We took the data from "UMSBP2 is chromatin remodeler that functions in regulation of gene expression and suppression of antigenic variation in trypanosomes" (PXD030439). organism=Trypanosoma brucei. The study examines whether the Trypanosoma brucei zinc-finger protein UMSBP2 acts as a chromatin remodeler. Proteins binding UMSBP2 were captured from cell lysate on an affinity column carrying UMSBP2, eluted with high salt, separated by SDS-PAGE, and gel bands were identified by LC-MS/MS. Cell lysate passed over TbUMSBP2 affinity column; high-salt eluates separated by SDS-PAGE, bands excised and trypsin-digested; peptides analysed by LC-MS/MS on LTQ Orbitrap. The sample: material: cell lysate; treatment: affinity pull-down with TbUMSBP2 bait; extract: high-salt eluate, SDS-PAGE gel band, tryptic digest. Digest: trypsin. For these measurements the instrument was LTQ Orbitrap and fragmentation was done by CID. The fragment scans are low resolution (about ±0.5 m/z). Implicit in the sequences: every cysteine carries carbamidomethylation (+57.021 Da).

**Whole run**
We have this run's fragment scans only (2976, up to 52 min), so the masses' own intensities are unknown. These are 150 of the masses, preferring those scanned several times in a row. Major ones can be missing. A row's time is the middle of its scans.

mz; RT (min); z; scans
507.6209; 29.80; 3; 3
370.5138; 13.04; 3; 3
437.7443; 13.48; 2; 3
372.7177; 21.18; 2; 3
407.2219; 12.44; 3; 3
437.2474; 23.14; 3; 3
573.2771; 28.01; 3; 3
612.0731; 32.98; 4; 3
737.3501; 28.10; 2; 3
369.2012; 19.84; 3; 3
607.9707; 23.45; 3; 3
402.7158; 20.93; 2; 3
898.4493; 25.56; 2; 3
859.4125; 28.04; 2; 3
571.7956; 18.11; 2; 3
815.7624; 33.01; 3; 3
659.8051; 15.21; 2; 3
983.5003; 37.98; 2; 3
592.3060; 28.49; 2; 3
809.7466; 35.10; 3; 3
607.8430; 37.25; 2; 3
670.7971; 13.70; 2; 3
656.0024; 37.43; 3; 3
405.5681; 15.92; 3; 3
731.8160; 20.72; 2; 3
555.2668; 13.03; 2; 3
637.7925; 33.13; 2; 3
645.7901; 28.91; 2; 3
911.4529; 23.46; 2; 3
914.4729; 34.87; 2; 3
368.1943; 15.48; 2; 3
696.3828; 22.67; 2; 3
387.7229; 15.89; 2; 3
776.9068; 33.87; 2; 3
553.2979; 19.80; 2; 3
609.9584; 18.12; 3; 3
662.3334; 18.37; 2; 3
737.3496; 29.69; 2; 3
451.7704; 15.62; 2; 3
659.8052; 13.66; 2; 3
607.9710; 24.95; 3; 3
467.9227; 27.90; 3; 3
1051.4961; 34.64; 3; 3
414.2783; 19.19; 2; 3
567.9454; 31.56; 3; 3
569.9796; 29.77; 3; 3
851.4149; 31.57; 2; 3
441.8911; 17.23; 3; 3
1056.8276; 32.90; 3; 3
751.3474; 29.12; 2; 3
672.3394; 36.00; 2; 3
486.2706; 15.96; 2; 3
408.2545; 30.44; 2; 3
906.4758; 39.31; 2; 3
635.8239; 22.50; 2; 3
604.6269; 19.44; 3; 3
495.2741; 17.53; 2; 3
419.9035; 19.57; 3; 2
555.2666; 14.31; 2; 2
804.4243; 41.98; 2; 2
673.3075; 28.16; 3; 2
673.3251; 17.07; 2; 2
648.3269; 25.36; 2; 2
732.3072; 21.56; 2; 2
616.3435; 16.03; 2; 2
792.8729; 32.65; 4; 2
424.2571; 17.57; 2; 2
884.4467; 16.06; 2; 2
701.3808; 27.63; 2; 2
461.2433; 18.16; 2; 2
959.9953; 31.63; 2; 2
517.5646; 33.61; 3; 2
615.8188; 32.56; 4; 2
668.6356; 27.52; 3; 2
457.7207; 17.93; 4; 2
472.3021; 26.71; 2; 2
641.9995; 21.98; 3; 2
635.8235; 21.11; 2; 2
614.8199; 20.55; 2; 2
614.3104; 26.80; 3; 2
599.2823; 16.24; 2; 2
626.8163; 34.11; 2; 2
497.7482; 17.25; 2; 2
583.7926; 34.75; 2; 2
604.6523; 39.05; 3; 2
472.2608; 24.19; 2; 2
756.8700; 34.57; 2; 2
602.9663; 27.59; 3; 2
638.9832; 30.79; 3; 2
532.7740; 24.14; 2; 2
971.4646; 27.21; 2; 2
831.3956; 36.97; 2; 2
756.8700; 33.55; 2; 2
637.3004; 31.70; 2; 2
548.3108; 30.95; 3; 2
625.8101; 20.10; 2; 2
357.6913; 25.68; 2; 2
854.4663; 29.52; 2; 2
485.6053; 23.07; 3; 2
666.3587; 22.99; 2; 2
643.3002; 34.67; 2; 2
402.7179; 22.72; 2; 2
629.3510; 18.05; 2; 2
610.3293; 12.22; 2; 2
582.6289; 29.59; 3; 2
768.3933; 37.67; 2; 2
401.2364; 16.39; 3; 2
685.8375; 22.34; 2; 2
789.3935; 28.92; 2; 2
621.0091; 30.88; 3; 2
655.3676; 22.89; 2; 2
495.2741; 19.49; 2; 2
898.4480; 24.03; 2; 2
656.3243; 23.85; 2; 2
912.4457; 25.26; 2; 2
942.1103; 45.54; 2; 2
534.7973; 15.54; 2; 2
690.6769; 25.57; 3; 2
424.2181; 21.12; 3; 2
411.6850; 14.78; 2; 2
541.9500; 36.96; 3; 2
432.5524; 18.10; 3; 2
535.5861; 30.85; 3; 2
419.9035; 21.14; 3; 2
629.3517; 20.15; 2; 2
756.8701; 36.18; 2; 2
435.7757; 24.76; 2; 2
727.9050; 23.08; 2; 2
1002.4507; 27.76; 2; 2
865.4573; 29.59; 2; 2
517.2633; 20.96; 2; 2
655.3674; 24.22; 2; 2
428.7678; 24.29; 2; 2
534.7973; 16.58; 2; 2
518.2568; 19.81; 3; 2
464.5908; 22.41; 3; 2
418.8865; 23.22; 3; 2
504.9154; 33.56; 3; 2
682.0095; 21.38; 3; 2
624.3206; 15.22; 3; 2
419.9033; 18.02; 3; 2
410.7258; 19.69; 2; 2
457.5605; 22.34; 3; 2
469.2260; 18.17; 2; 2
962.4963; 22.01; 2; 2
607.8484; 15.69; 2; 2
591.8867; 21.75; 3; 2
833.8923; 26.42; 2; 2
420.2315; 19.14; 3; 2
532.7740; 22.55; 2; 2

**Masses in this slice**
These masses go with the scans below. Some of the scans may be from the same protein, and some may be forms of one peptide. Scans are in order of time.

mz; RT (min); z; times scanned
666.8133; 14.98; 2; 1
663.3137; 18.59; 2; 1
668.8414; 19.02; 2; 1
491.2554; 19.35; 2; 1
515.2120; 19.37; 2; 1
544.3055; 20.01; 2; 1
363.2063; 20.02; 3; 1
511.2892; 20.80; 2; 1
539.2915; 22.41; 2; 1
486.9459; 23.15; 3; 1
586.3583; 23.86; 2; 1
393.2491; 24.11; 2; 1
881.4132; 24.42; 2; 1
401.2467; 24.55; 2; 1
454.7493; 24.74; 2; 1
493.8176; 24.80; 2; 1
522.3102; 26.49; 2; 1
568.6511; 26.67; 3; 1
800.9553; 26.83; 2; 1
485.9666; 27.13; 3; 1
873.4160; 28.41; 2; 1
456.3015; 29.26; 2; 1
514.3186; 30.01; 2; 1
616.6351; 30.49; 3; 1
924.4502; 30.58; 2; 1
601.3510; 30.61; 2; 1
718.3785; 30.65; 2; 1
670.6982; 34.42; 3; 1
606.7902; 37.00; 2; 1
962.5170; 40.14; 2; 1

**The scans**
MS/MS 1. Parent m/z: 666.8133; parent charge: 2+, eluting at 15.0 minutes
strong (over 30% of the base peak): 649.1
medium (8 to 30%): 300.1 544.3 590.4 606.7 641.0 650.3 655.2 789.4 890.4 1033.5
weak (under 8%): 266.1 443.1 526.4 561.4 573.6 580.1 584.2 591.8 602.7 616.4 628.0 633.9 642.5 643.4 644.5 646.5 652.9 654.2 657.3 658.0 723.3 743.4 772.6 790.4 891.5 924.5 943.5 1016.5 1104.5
Annotation: [(526.4, "b4-18"), (544.3, "b4"), (658.0, "parent-18(2+)"), (789.4, "y6"), (790.4, "y6 M+1")]
Matches: {"EREEREEAER": "possible"}
From: Uncharacterized protein (Tb09.160.1710, Q38FM0), if the peptide is right

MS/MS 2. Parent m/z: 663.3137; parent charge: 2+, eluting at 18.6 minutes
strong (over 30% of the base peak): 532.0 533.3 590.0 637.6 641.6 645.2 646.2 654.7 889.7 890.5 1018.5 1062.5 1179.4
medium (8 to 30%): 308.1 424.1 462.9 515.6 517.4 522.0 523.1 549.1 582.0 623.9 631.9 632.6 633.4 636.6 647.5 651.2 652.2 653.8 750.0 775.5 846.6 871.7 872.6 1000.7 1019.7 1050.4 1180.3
Annotation: [(308.1, "b2"), (533.3, "y4"), (590.0, "y9(2+)"), (632.6, "y5"), (654.7, "parent-18(2+)"), (889.7, "y7"), (1018.5, "y8"), (1050.4, "b8"), (1179.4, "b9"), (1180.3, "b9 M+1")]
Matches: {"FCEQEVTREK": "probable"}
From: Paraflagellar rod component, putative (Tb11.01.5100, Q382I7)

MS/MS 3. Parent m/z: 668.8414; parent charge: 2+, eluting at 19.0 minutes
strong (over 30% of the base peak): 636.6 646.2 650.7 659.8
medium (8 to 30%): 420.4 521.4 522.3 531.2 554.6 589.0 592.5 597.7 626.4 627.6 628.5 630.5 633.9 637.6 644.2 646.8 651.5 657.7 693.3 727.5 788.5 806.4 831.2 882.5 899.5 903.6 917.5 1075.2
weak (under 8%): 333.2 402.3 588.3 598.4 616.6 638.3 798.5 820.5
Annotation: [(333.2, "y3"), (420.4, "y4"), (521.4, "y5"), (531.2, "b6"), (592.5, "y6"), (626.4, "b7-18"), (644.2, "b7"), (659.8, "parent-18(2+)"), (693.3, "y7"), (727.5, "b8-18"), (788.5, "y8-18 or a9"), (798.5, "b9-18"), (806.4, "y8"), (899.5, "b10-18"), (917.5, "b10")]
Matches: {"AATTGELTATSASR": "confident"}
From: PIH1 domain-containing protein 1 (Tb09.211.1870, Q38DW7)

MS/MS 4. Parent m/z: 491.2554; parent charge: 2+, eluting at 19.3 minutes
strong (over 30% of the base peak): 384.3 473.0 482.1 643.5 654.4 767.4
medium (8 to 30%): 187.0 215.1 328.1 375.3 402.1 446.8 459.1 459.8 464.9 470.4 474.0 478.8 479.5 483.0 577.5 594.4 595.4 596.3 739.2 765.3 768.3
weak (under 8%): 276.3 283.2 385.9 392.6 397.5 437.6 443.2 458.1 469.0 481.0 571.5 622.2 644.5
Annotation: [(187.0, "a2"), (215.1, "b2"), (276.3, "y2"), (328.1, "b3"), (384.3, "y6(2+)"), (482.1, "parent-18(2+)"), (654.4, "y5"), (767.4, "y6"), (768.3, "y6 M+1")]
Matches: {"DVIYSQTR": "probable"}
From: Cilia- and flagella-associated protein 52 (Tb11.02.5550, Q384Q0)

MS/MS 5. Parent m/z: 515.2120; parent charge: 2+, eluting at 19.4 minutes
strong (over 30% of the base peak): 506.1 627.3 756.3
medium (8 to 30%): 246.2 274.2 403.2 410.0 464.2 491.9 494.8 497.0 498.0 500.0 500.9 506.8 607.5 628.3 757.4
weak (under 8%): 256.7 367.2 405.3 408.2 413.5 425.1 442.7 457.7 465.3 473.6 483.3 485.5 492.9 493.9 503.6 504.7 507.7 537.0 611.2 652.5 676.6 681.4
Annotation: [(246.2, "a2"), (274.2, "b2"), (403.2, "b3"), (464.2, "y3"), (506.1, "parent-18(2+)"), (627.3, "y4"), (628.3, "y4 M+1"), (756.3, "y5"), (757.4, "y5 M+1")]
Matches: {"CLEYCER": "probable"}
From: Paraflagellar rod component, putative (Tb11.01.5100, Q382I7)

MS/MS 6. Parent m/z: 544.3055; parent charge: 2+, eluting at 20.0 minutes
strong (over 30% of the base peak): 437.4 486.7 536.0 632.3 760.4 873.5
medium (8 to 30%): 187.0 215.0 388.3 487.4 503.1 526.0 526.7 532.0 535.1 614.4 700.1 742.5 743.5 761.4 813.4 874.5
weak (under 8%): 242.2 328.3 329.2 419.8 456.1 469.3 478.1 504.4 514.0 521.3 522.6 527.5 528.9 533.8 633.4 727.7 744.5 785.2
Annotation: [(187.0, "a2"), (215.0, "b2"), (328.3, "b3"), (388.3, "y3"), (437.4, "y7(2+)"), (456.1, "b4"), (486.7, "y8(2+)"), (535.1, "parent-18(2+)"), (614.4, "y5-18"), (632.3, "y5"), (633.4, "y5 M+1"), (743.5, "y6-17"), (744.5, "y6-17 M+1"), (760.4, "y6"), (761.4, "y6 M+1"), (813.4, "b7"), (873.5, "y7"), (874.5, "y7 M+1")]
Matches: {"DVIQEDIKK": "confident"}
From: Paraflagellar rod component, putative (Tb11.01.5100, Q382I7)

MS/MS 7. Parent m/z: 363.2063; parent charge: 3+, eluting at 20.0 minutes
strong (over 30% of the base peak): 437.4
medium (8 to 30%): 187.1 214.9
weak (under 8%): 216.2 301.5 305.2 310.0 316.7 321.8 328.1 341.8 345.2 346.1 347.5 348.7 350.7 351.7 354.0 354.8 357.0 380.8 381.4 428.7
Annotation: [(187.1, "a2"), (214.9, "b2"), (350.7, "b6(2+)"), (380.8, "y6(2+)"), (437.4, "y7(2+)")]
Matches: {"DVIQEDIKK": "probable"}
From: Paraflagellar rod component, putative (Tb11.01.5100, Q382I7)

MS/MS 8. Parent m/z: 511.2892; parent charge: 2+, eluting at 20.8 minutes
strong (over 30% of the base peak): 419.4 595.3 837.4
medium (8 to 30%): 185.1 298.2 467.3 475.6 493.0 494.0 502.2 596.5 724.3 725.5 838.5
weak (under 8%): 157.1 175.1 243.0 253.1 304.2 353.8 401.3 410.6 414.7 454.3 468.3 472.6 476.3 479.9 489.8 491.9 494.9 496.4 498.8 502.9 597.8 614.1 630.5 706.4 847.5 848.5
Annotation: [(175.1, "y1"), (185.1, "b2"), (298.2, "b3"), (304.2, "y2"), (419.4, "y6(2+)"), (467.3, "y3"), (468.3, "y3 M+1"), (475.6, "y7(2+)"), (502.2, "parent-18(2+)"), (595.3, "y4"), (596.5, "y4 M+1"), (706.4, "y5-18"), (724.3, "y5"), (725.5, "y5 M+1"), (837.4, "y6"), (838.5, "y6 M+1"), (847.5, "b7")]
Matches: {"AILEKYER": "confident"}
From: Paraflagellar rod component, putative (Tb11.01.5100, Q382I7)

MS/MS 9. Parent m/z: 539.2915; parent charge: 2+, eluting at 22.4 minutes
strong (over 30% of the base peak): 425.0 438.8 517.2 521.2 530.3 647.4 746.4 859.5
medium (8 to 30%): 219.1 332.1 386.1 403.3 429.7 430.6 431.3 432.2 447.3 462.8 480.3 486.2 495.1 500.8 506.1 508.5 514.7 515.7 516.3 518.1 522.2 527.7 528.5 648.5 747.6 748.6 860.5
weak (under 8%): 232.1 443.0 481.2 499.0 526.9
Annotation: [(219.1, "b2"), (232.1, "y2"), (332.1, "b3"), (403.3, "a4"), (431.3, "b4"), (432.2, "b4 M+1"), (447.3, "y4"), (516.3, "y5-18 or a5"), (517.2, "y5-17"), (518.1, "y5-17 M+1"), (530.3, "parent-18(2+)"), (647.4, "y6"), (648.5, "y6 M+1"), (746.4, "y7"), (747.6, "y7 M+1"), (859.5, "y8"), (860.5, "y8 M+1")]
Matches: {"AM[Oxidation]LVLSNTGR": "confident"}
From: Pyruvate kinase 1 (PYK1, P30615) (or a close relative)

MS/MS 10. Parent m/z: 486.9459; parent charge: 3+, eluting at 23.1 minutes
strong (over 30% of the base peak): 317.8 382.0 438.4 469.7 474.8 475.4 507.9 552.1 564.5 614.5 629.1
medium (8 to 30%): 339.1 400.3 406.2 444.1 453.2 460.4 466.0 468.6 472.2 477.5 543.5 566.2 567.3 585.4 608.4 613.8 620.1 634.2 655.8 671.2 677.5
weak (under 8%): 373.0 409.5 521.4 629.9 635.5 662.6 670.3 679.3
Annotation: [(317.8, "y5(2+)"), (339.1, "b3-18"), (382.0, "y6(2+)"), (400.3, "y3"), (406.2, "y10(3+)"), (438.4, "y7(2+)"), (444.1, "y11(3+)"), (521.4, "b9-18(2+)"), (552.1, "y9(2+)"), (566.2, "b5-18"), (567.3, "b5-18 M+1"), (608.4, "y10(2+)"), (634.2, "y5")]
Matches: {"ENLNILKPHQPR": "confident"}
From: Paraflagellar rod component, putative (Tb11.01.5100, Q382I7)

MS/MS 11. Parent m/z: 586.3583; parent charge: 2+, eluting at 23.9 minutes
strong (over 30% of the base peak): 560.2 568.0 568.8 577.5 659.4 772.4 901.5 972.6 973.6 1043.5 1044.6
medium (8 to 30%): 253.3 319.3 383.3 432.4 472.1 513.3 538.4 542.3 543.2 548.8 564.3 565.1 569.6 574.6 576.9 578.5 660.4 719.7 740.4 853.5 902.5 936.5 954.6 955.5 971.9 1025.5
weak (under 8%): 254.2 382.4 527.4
Annotation: [(253.3, "b3-18"), (383.3, "b4-17"), (432.4, "y4"), (513.3, "b5"), (542.3, "y5-18"), (560.2, "y5"), (577.5, "parent-18(2+)"), (659.4, "y6"), (660.4, "y6 M+1"), (740.4, "b7"), (772.4, "y7"), (853.5, "b8"), (901.5, "y8"), (902.5, "y8 M+1"), (936.5, "b9-18"), (954.6, "b9"), (972.6, "y9"), (973.6, "y9 M+1"), (1025.5, "b10"), (1043.5, "y10"), (1044.6, "y10 M+1")]
Matches: {"KAAELVQLTAK": "confident"}
From: Paraflagellar rod component, putative (Tb11.01.5100, Q382I7)

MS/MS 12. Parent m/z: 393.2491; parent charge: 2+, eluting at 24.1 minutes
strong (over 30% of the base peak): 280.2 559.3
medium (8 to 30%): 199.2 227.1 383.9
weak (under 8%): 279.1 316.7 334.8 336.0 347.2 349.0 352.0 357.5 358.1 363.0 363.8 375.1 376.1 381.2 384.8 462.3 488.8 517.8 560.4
Annotation: [(199.2, "a2"), (227.1, "b2"), (280.2, "y5(2+)"), (383.9, "parent-18(2+)"), (559.3, "y5"), (560.4, "y5 M+1")]
Matches: {"LLPLSSR": "possible"}
From: Paraflagellar rod component, putative (Tb11.01.5100, Q382I7), if the peptide is right

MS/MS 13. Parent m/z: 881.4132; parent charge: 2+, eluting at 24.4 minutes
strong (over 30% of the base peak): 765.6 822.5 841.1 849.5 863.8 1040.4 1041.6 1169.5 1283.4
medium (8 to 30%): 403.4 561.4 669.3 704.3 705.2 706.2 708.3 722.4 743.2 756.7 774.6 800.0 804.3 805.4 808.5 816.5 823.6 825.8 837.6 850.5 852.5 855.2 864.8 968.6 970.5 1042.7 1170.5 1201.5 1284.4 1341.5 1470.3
Annotation: [(403.4, "y3"), (561.4, "y5"), (704.3, "b6-18"), (705.2, "b6-17"), (706.2, "b6-17 M+1"), (708.3, "y6"), (722.4, "b6"), (765.6, "y13-18(2+)"), (774.6, "y13(2+)"), (804.3, "y7-18"), (805.4, "y7-17"), (822.5, "y7"), (823.6, "y7 M+1"), (852.5, "b7-17"), (1040.4, "y9"), (1041.6, "y9 M+1"), (1169.5, "y10"), (1170.5, "y10 M+1"), (1201.5, "b10"), (1283.4, "y11"), (1284.4, "y11 M+1"), (1341.5, "b12-18")]
Matches: {"ITTYNEFANM[Oxidation]GTQQK": "confident"}
From: Paraflagellar rod component, putative (Tb11.01.5100, Q382I7)

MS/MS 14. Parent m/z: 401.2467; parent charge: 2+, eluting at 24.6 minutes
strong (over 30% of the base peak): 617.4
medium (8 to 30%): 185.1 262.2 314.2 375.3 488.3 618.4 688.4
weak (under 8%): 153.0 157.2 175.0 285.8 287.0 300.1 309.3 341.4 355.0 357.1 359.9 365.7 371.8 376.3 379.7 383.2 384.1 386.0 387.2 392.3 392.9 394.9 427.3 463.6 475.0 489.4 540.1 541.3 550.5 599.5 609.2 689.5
Annotation: [(175.0, "y1"), (185.1, "b2"), (262.2, "y2"), (314.2, "b3"), (375.3, "y3"), (376.3, "y3 M+1"), (392.3, "parent-18(2+)"), (427.3, "b4"), (488.3, "y4"), (489.4, "y4 M+1"), (617.4, "y5"), (618.4, "y5 M+1"), (688.4, "y6"), (689.5, "y6 M+1")]
Matches: {"IAELLSR": "confident"}
From: Paraflagellar rod component, putative (Tb11.01.5100, Q382I7)

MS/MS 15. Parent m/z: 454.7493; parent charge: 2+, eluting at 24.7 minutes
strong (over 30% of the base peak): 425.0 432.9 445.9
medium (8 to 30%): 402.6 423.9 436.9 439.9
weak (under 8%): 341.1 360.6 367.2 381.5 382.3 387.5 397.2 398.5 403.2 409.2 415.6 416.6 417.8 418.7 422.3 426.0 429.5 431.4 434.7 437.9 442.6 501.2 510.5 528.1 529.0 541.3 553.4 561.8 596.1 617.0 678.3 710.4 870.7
Annotation: nothing assigned
Matches: none found

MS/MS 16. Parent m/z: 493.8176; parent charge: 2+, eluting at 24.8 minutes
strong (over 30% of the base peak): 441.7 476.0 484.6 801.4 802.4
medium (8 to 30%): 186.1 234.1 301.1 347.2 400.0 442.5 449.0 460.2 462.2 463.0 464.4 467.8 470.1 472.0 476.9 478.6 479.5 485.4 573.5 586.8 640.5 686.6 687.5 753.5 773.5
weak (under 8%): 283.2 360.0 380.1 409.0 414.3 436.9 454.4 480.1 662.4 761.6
Annotation: [(186.1, "b2"), (234.1, "y2"), (283.2, "b3-18"), (301.1, "b3"), (347.2, "y3"), (414.3, "b4"), (484.6, "parent-18(2+)"), (640.5, "b6"), (686.6, "y6"), (753.5, "b7"), (801.4, "y7"), (802.4, "y7 M+1")]
Matches: {"GKDILIISK": "confident"}
From: Pyruvate kinase 1 (PYK1, P30615) (or a close relative)

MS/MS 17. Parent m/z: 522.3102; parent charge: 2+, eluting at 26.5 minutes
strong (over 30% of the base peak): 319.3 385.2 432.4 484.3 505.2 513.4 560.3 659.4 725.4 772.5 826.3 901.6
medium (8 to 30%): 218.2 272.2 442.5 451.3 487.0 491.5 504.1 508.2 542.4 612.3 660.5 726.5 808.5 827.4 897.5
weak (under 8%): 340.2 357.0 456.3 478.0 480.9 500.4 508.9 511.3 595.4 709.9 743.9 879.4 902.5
Compared with scan 11, this peptide measures about 128.10 Da lighter. Shared peaks include that scan's y4, y5, y6, y7 and y8. Moved by the same mass: that scan's b5 to 385.2 (b4 here), b7 to 612.3 (b6 here), b8 to 725.4 (b7 here), b10 to 897.5 (b9 here).
Annotation: [(218.2, "y2"), (272.2, "b3"), (319.3, "y3"), (385.2, "b4"), (432.4, "y4"), (442.5, "y8-18(2+)"), (451.3, "y8(2+)"), (456.3, "a5"), (478.0, "y9-18(2+)"), (484.3, "b5"), (487.0, "y9(2+)"), (513.4, "parent-18(2+)"), (542.4, "y5-18"), (560.3, "y5"), (595.4, "b6-17"), (612.3, "b6"), (659.4, "y6"), (660.5, "y6 M+1"), (725.4, "b7"), (726.5, "b7 M+1"), (772.5, "y7"), (808.5, "b8-18"), (879.4, "b9-18"), (897.5, "b9"), (901.6, "y8"), (902.5, "y8 M+1")]
Matches: {"AAELVQLTAK": "confident"}
From: Paraflagellar rod component, putative (Tb11.01.5100, Q382I7)

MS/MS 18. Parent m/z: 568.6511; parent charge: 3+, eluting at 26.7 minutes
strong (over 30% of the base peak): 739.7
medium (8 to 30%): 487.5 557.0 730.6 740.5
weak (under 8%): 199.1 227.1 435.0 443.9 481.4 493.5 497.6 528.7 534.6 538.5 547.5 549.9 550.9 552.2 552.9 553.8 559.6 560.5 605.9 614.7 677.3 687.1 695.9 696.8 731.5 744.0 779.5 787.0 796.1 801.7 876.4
Annotation: [(199.1, "a2"), (443.9, "y8(2+)"), (487.5, "y13-18(3+) or b13(3+)"), (549.9, "y10(2+)"), (614.7, "y11(2+)"), (695.9, "y12(2+)"), (730.6, "y13-18(2+) or b13(2+)"), (739.7, "y13(2+)"), (796.1, "y14(2+)")]
Matches: {"LLSYEVIADRDGKPK": "confident"}
From: Glucose-regulated protein 78, putative (Tb11.02.5450, Q384Q5)

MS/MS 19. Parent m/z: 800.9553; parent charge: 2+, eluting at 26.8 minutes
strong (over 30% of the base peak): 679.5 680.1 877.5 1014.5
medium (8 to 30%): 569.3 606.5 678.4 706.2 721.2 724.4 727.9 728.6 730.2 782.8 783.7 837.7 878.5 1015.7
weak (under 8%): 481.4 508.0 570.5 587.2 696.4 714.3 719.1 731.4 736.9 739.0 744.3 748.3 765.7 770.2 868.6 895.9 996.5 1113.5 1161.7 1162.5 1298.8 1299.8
Annotation: [(569.3, "b6-18"), (570.5, "b6-18 M+1"), (587.2, "b6"), (678.4, "b13(2+)"), (679.5, "y12(2+)"), (696.4, "a7"), (706.2, "b7-18"), (724.4, "b7"), (727.9, "b14(2+)"), (730.2, "y13(2+)"), (877.5, "y8"), (878.5, "y8 M+1"), (996.5, "y9-18"), (1014.5, "y9"), (1015.7, "y9 M+1"), (1113.5, "y10"), (1161.7, "b11"), (1162.5, "b11 M+1"), (1298.8, "b12"), (1299.8, "b12 M+1")]
Matches: {"AATPFVHPLQVHGVK": "confident"}
From: Paraflagellar rod component, putative (Tb11.01.5100, Q382I7)

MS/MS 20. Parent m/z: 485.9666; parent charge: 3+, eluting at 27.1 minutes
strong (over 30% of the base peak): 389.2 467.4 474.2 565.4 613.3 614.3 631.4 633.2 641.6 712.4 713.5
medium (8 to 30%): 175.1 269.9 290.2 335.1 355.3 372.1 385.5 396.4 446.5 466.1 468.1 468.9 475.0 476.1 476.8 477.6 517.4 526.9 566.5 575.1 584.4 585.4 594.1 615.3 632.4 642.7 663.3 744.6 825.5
Annotation: [(175.1, "y1"), (290.2, "y2"), (389.2, "y3"), (396.4, "y10(3+)"), (446.5, "y7(2+)"), (517.4, "y4"), (565.4, "b5"), (566.5, "b5 M+1"), (575.1, "b10-18(2+)"), (594.1, "y10(2+)"), (631.4, "y5"), (632.4, "y5 M+1"), (641.6, "b11(2+)"), (712.4, "b6"), (713.5, "b6 M+1"), (744.6, "y6"), (825.5, "b7")]
Matches: {"IRPVVFINKVDR": "confident"}
From: Elongation factor 2 (Tb10.70.2650, Q38BE4)

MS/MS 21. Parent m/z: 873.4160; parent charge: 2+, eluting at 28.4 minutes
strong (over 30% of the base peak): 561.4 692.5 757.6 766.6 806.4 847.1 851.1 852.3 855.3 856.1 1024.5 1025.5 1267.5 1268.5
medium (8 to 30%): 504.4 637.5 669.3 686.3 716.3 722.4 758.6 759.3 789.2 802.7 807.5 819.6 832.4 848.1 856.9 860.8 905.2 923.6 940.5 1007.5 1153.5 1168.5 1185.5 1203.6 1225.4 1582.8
Relative to scan 13, this peptide measures about 15.99 Da lighter. Shared peaks include that scan's b6 and y5. Moved by the same mass: scan 13's b10 to 1185.5, y6 to 692.5, y7 to 806.4, y9 to 1024.5, y10 to 1153.5.
Annotation: [(504.4, "y4"), (561.4, "y5"), (692.5, "y6"), (722.4, "b6"), (766.6, "y13(2+)"), (806.4, "y7"), (807.5, "y7 M+1"), (940.5, "b8"), (1007.5, "y9-17"), (1024.5, "y9"), (1025.5, "y9 M+1"), (1153.5, "y10"), (1168.5, "b10-17"), (1185.5, "b10"), (1267.5, "y11"), (1268.5, "y11 M+1"), (1582.8, "b14-17")]
Matches: {"ITTYNEFANMGTQQK": "confident"}
From: Paraflagellar rod component, putative (Tb11.01.5100, Q382I7)

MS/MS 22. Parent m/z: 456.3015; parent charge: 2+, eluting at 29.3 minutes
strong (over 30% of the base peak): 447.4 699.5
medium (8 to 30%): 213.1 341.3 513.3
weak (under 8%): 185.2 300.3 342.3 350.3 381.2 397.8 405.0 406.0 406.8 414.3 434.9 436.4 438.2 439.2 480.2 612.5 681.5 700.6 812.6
Annotation: [(185.2, "a2"), (213.1, "b2"), (341.3, "y7-18(2+)"), (381.2, "b4-18"), (414.3, "y4"), (447.4, "parent-18(2+)"), (513.3, "y5"), (612.5, "y6"), (681.5, "y7-18"), (699.5, "y7"), (700.6, "y7 M+1")]
Matches: {"VLSVVPGIK": "confident"}
From: Paraflagellar rod component, putative (Tb11.01.5100, Q382I7)

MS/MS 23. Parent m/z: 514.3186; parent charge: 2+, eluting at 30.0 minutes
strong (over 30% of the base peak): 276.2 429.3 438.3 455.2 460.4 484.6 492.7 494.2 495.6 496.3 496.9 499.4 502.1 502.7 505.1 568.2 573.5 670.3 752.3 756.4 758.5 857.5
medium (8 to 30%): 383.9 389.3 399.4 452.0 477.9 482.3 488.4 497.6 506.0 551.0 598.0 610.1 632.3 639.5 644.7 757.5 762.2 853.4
Annotation: [(276.2, "y2"), (389.3, "y3"), (429.3, "y8(2+)"), (455.2, "b5"), (460.4, "y4"), (505.1, "parent-18(2+)"), (573.5, "y5"), (639.5, "b7"), (758.5, "y7"), (853.4, "b9"), (857.5, "y8")]
Matches: {"GIVNAIAITR": "confident"}
From: Cilia- and flagella-associated protein 52 (Tb11.02.5550, Q384Q0)

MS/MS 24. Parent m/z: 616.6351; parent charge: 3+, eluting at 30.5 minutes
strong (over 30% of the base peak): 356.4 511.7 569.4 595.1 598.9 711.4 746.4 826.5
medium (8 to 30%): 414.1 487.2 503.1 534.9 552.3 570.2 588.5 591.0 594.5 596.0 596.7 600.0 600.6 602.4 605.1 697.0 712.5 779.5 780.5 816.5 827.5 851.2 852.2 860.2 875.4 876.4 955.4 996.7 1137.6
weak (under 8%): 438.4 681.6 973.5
Annotation: [(356.4, "y7(2+)"), (414.1, "y8(2+)"), (438.4, "b7(2+)"), (487.2, "y9(2+)"), (511.7, "b8(2+)"), (552.3, "y10(2+)"), (569.4, "b9(2+)"), (711.4, "y7"), (712.5, "y7 M+1"), (746.4, "b6"), (780.5, "b13(2+)"), (826.5, "y8"), (827.5, "y8 M+1"), (851.2, "y15(2+)"), (875.4, "b7"), (876.4, "b7 M+1"), (973.5, "y9"), (1137.6, "b9")]
Matches: {"M[Oxidation]REELAEFDPPLDAAK": "probable"}
From: Paraflagellar rod component, putative (Tb11.01.5100, Q382I7)

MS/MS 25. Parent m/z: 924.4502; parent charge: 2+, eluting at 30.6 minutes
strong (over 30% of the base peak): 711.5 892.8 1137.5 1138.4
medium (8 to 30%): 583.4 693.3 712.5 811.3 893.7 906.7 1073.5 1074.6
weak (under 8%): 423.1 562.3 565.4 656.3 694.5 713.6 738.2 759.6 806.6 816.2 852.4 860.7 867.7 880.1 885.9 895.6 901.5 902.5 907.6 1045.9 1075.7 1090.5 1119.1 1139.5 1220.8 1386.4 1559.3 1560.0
Annotation: [(562.3, "b4"), (693.3, "y7-18"), (711.5, "y7"), (712.5, "y7 M+1"), (1137.5, "b9"), (1138.4, "b9 M+1")]
Matches: {"M[Oxidation]REELAEFDPPLDAAK": "probable"}
From: Paraflagellar rod component, putative (Tb11.01.5100, Q382I7)

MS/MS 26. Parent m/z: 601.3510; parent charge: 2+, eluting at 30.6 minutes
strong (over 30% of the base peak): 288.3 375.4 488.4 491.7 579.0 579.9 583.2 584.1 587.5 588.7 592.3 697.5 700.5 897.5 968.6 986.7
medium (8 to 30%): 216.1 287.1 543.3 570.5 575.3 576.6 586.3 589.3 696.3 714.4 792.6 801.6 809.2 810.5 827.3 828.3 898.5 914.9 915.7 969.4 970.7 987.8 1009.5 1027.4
Annotation: [(216.1, "b2"), (287.1, "b3"), (288.3, "y2"), (375.4, "y3"), (488.4, "y4"), (570.5, "y5-17"), (587.5, "y5"), (592.3, "parent-18(2+)"), (700.5, "y6"), (714.4, "b7"), (801.6, "y7"), (810.5, "b8-17"), (897.5, "b9-17"), (898.5, "b9-17 M+1"), (915.7, "y8"), (986.7, "y9"), (987.8, "y9 M+1")]
Matches: {"SQANTLVLSIR": "confident"}
From: Elongation factor 2 (Tb10.70.2650, Q38BE4)

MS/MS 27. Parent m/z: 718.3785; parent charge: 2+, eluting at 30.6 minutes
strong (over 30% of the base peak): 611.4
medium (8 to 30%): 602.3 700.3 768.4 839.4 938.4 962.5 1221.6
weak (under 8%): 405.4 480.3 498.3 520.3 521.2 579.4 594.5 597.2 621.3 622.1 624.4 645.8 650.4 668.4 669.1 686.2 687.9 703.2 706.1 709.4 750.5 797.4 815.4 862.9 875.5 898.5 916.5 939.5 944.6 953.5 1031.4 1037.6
Annotation: [(405.4, "y3"), (480.3, "b5-18"), (498.3, "b5"), (520.3, "y4"), (521.2, "y4 M+1"), (597.2, "b6"), (602.3, "y11-18(2+)"), (611.4, "y11(2+)"), (621.3, "y5"), (622.1, "y5 M+1"), (650.4, "b7-18"), (668.4, "b7"), (709.4, "parent-18(2+)"), (768.4, "y6"), (797.4, "b8-18"), (815.4, "b8"), (839.4, "y7"), (898.5, "b9-18"), (916.5, "b9"), (938.4, "y8"), (939.5, "y8 M+1"), (1037.6, "y9"), (1221.6, "y11")]
Matches: {"ITPSVVAFTDTER": "confident"}
From: Glucose-regulated protein 78, putative (Tb11.02.5450, Q384Q5)

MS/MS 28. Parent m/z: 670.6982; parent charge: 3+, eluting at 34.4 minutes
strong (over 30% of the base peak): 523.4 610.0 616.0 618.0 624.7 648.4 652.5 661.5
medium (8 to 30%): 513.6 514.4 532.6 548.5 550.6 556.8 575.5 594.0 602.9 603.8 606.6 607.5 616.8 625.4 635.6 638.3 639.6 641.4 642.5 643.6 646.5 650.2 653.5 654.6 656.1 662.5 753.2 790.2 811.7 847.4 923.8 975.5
Annotation: nothing assigned
Matches: not identified

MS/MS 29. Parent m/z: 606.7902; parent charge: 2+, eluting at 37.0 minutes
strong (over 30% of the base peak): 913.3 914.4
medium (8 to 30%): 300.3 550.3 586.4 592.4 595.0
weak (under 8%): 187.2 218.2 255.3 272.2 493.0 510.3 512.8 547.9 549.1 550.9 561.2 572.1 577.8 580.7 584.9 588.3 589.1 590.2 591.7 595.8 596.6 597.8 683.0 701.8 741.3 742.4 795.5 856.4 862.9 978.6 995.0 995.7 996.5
Annotation: [(218.2, "y2"), (272.2, "a2"), (300.3, "b2"), (550.3, "y9(2+)"), (586.4, "b5"), (597.8, "parent-18(2+)"), (741.3, "y6"), (742.4, "y6 M+1"), (856.4, "y7"), (913.3, "y8"), (914.4, "y8 M+1")]
Matches: {"LWGDNFFDAK": "confident"}
From: Elongation factor 2 (Tb10.70.2650, Q38BE4)

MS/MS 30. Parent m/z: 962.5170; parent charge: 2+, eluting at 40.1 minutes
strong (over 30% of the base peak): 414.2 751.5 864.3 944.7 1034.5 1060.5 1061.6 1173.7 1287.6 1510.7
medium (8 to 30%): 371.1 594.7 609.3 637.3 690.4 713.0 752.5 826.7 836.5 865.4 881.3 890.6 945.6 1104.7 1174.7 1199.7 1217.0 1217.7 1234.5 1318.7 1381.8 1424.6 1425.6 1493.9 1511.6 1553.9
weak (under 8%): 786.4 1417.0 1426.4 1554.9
Annotation: [(371.1, "b3"), (414.2, "y4"), (609.3, "a5"), (637.3, "b5"), (690.4, "y6"), (713.0, "y13(2+)"), (751.5, "b6"), (752.5, "b6 M+1"), (786.4, "y7-17"), (836.5, "a7"), (864.3, "b7"), (865.4, "b7 M+1"), (890.6, "y8"), (1034.5, "b9"), (1060.5, "y10"), (1061.6, "y10 M+1"), (1173.7, "y11"), (1174.7, "y11 M+1"), (1234.5, "b11"), (1287.6, "y12"), (1381.8, "b12"), (1424.6, "y13"), (1510.7, "b13"), (1511.6, "b13 M+1"), (1553.9, "y14"), (1554.9, "y14 M+1")]
Matches: {"[Acetyl]-SQLEHNIGLSIFEPVAK": "confident"}
From: Pyruvate kinase 1 (PYK1, P30615) (or a close relative)

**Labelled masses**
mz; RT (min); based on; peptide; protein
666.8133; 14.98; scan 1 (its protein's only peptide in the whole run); EREEREEAER (only a guess); Uncharacterized protein (Q38FM0), if the peptide is right (rests on one peptide)
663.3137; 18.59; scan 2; FCEQEVTREK; Paraflagellar rod component, putative (Q382I7)
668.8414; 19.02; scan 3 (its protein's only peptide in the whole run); AATTGELTATSASR; PIH1 domain-containing protein 1 (Q38DW7) (rests on one peptide)
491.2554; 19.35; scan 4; DVIYSQTR; Cilia- and flagella-associated protein 52 (Q384Q0)
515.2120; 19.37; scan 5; CLEYCER; Paraflagellar rod component, putative (Q382I7)
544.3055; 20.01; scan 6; DVIQEDIKK; Paraflagellar rod component, putative (Q382I7)
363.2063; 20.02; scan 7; DVIQEDIKK; Paraflagellar rod component, putative (Q382I7)
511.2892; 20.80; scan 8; AILEKYER; Paraflagellar rod component, putative (Q382I7)
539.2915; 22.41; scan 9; AM[Oxidation]LVLSNTGR; PYK1 (or a close relative)
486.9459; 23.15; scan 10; ENLNILKPHQPR; Paraflagellar rod component, putative (Q382I7)
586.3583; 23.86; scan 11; KAAELVQLTAK; Paraflagellar rod component, putative (Q382I7)
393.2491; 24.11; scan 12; LLPLSSR (uncertain); Paraflagellar rod component, putative (Q382I7), if the peptide is right
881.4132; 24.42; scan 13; ITTYNEFANM[Oxidation]GTQQK; Paraflagellar rod component, putative (Q382I7)
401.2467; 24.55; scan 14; IAELLSR; Paraflagellar rod component, putative (Q382I7)
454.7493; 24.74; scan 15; unlabelled; -
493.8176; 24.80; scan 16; GKDILIISK; PYK1 (or a close relative)
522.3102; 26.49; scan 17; AAELVQLTAK; Paraflagellar rod component, putative (Q382I7)
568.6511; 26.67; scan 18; LLSYEVIADRDGKPK; Glucose-regulated protein 78, putative (Q384Q5)
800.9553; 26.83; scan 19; AATPFVHPLQVHGVK; Paraflagellar rod component, putative (Q382I7)
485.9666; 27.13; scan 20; IRPVVFINKVDR; Elongation factor 2 (Q38BE4)
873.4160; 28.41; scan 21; ITTYNEFANMGTQQK; Paraflagellar rod component, putative (Q382I7)
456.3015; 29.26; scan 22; VLSVVPGIK; Paraflagellar rod component, putative (Q382I7)
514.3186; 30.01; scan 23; GIVNAIAITR; Cilia- and flagella-associated protein 52 (Q384Q0)
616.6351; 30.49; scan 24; M[Oxidation]REELAEFDPPLDAAK; Paraflagellar rod component, putative (Q382I7)
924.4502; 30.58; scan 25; M[Oxidation]REELAEFDPPLDAAK; Paraflagellar rod component, putative (Q382I7)
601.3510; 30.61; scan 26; SQANTLVLSIR; Elongation factor 2 (Q38BE4)
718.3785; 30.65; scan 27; ITPSVVAFTDTER; Glucose-regulated protein 78, putative (Q384Q5)
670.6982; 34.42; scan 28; unlabelled; -
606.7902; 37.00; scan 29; LWGDNFFDAK; Elongation factor 2 (Q38BE4)
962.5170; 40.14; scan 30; [Acetyl]-SQLEHNIGLSIFEPVAK; PYK1 (or a close relative)

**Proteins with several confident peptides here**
- Scans 2, 5, 6, 7, 8, 10, 11, 13, 14, 17, 19, 21, 22, 24 and 25: 12 peptides of Paraflagellar rod component, putative (Tb11.01.5100, Q382I7). These scans cover residues 92-108, 140-151, 176-191, 277-285, 332-342, 361-375, 381-396 and 514-536 of its 592 residues. Scan 12 may belong here too.
- Scans 4 and 23: 2 peptides of Cilia- and flagella-associated protein 52 (Tb11.02.5550, Q384Q0). These scans cover residues 467-476 and 502-509 of its 629 residues.
- Scans 9, 16 and 30: 3 peptides of Pyruvate kinase 1 (PYK1, P30615). These scans cover residues 2-18, 231-239 and 396-405 of its 499 residues. Each could also come from a close relative.
- Scans 18 and 27: 2 peptides of Glucose-regulated protein 78, putative (Tb11.02.5450, Q384Q5). These scans cover residues 65-77 and 117-131 of its 653 residues.
- Scans 20, 26 and 29: 3 peptides of Elongation factor 2 (Tb10.70.2650, Q38BE4). These scans cover residues 149-160, 242-251 and 817-827 of its 846 residues.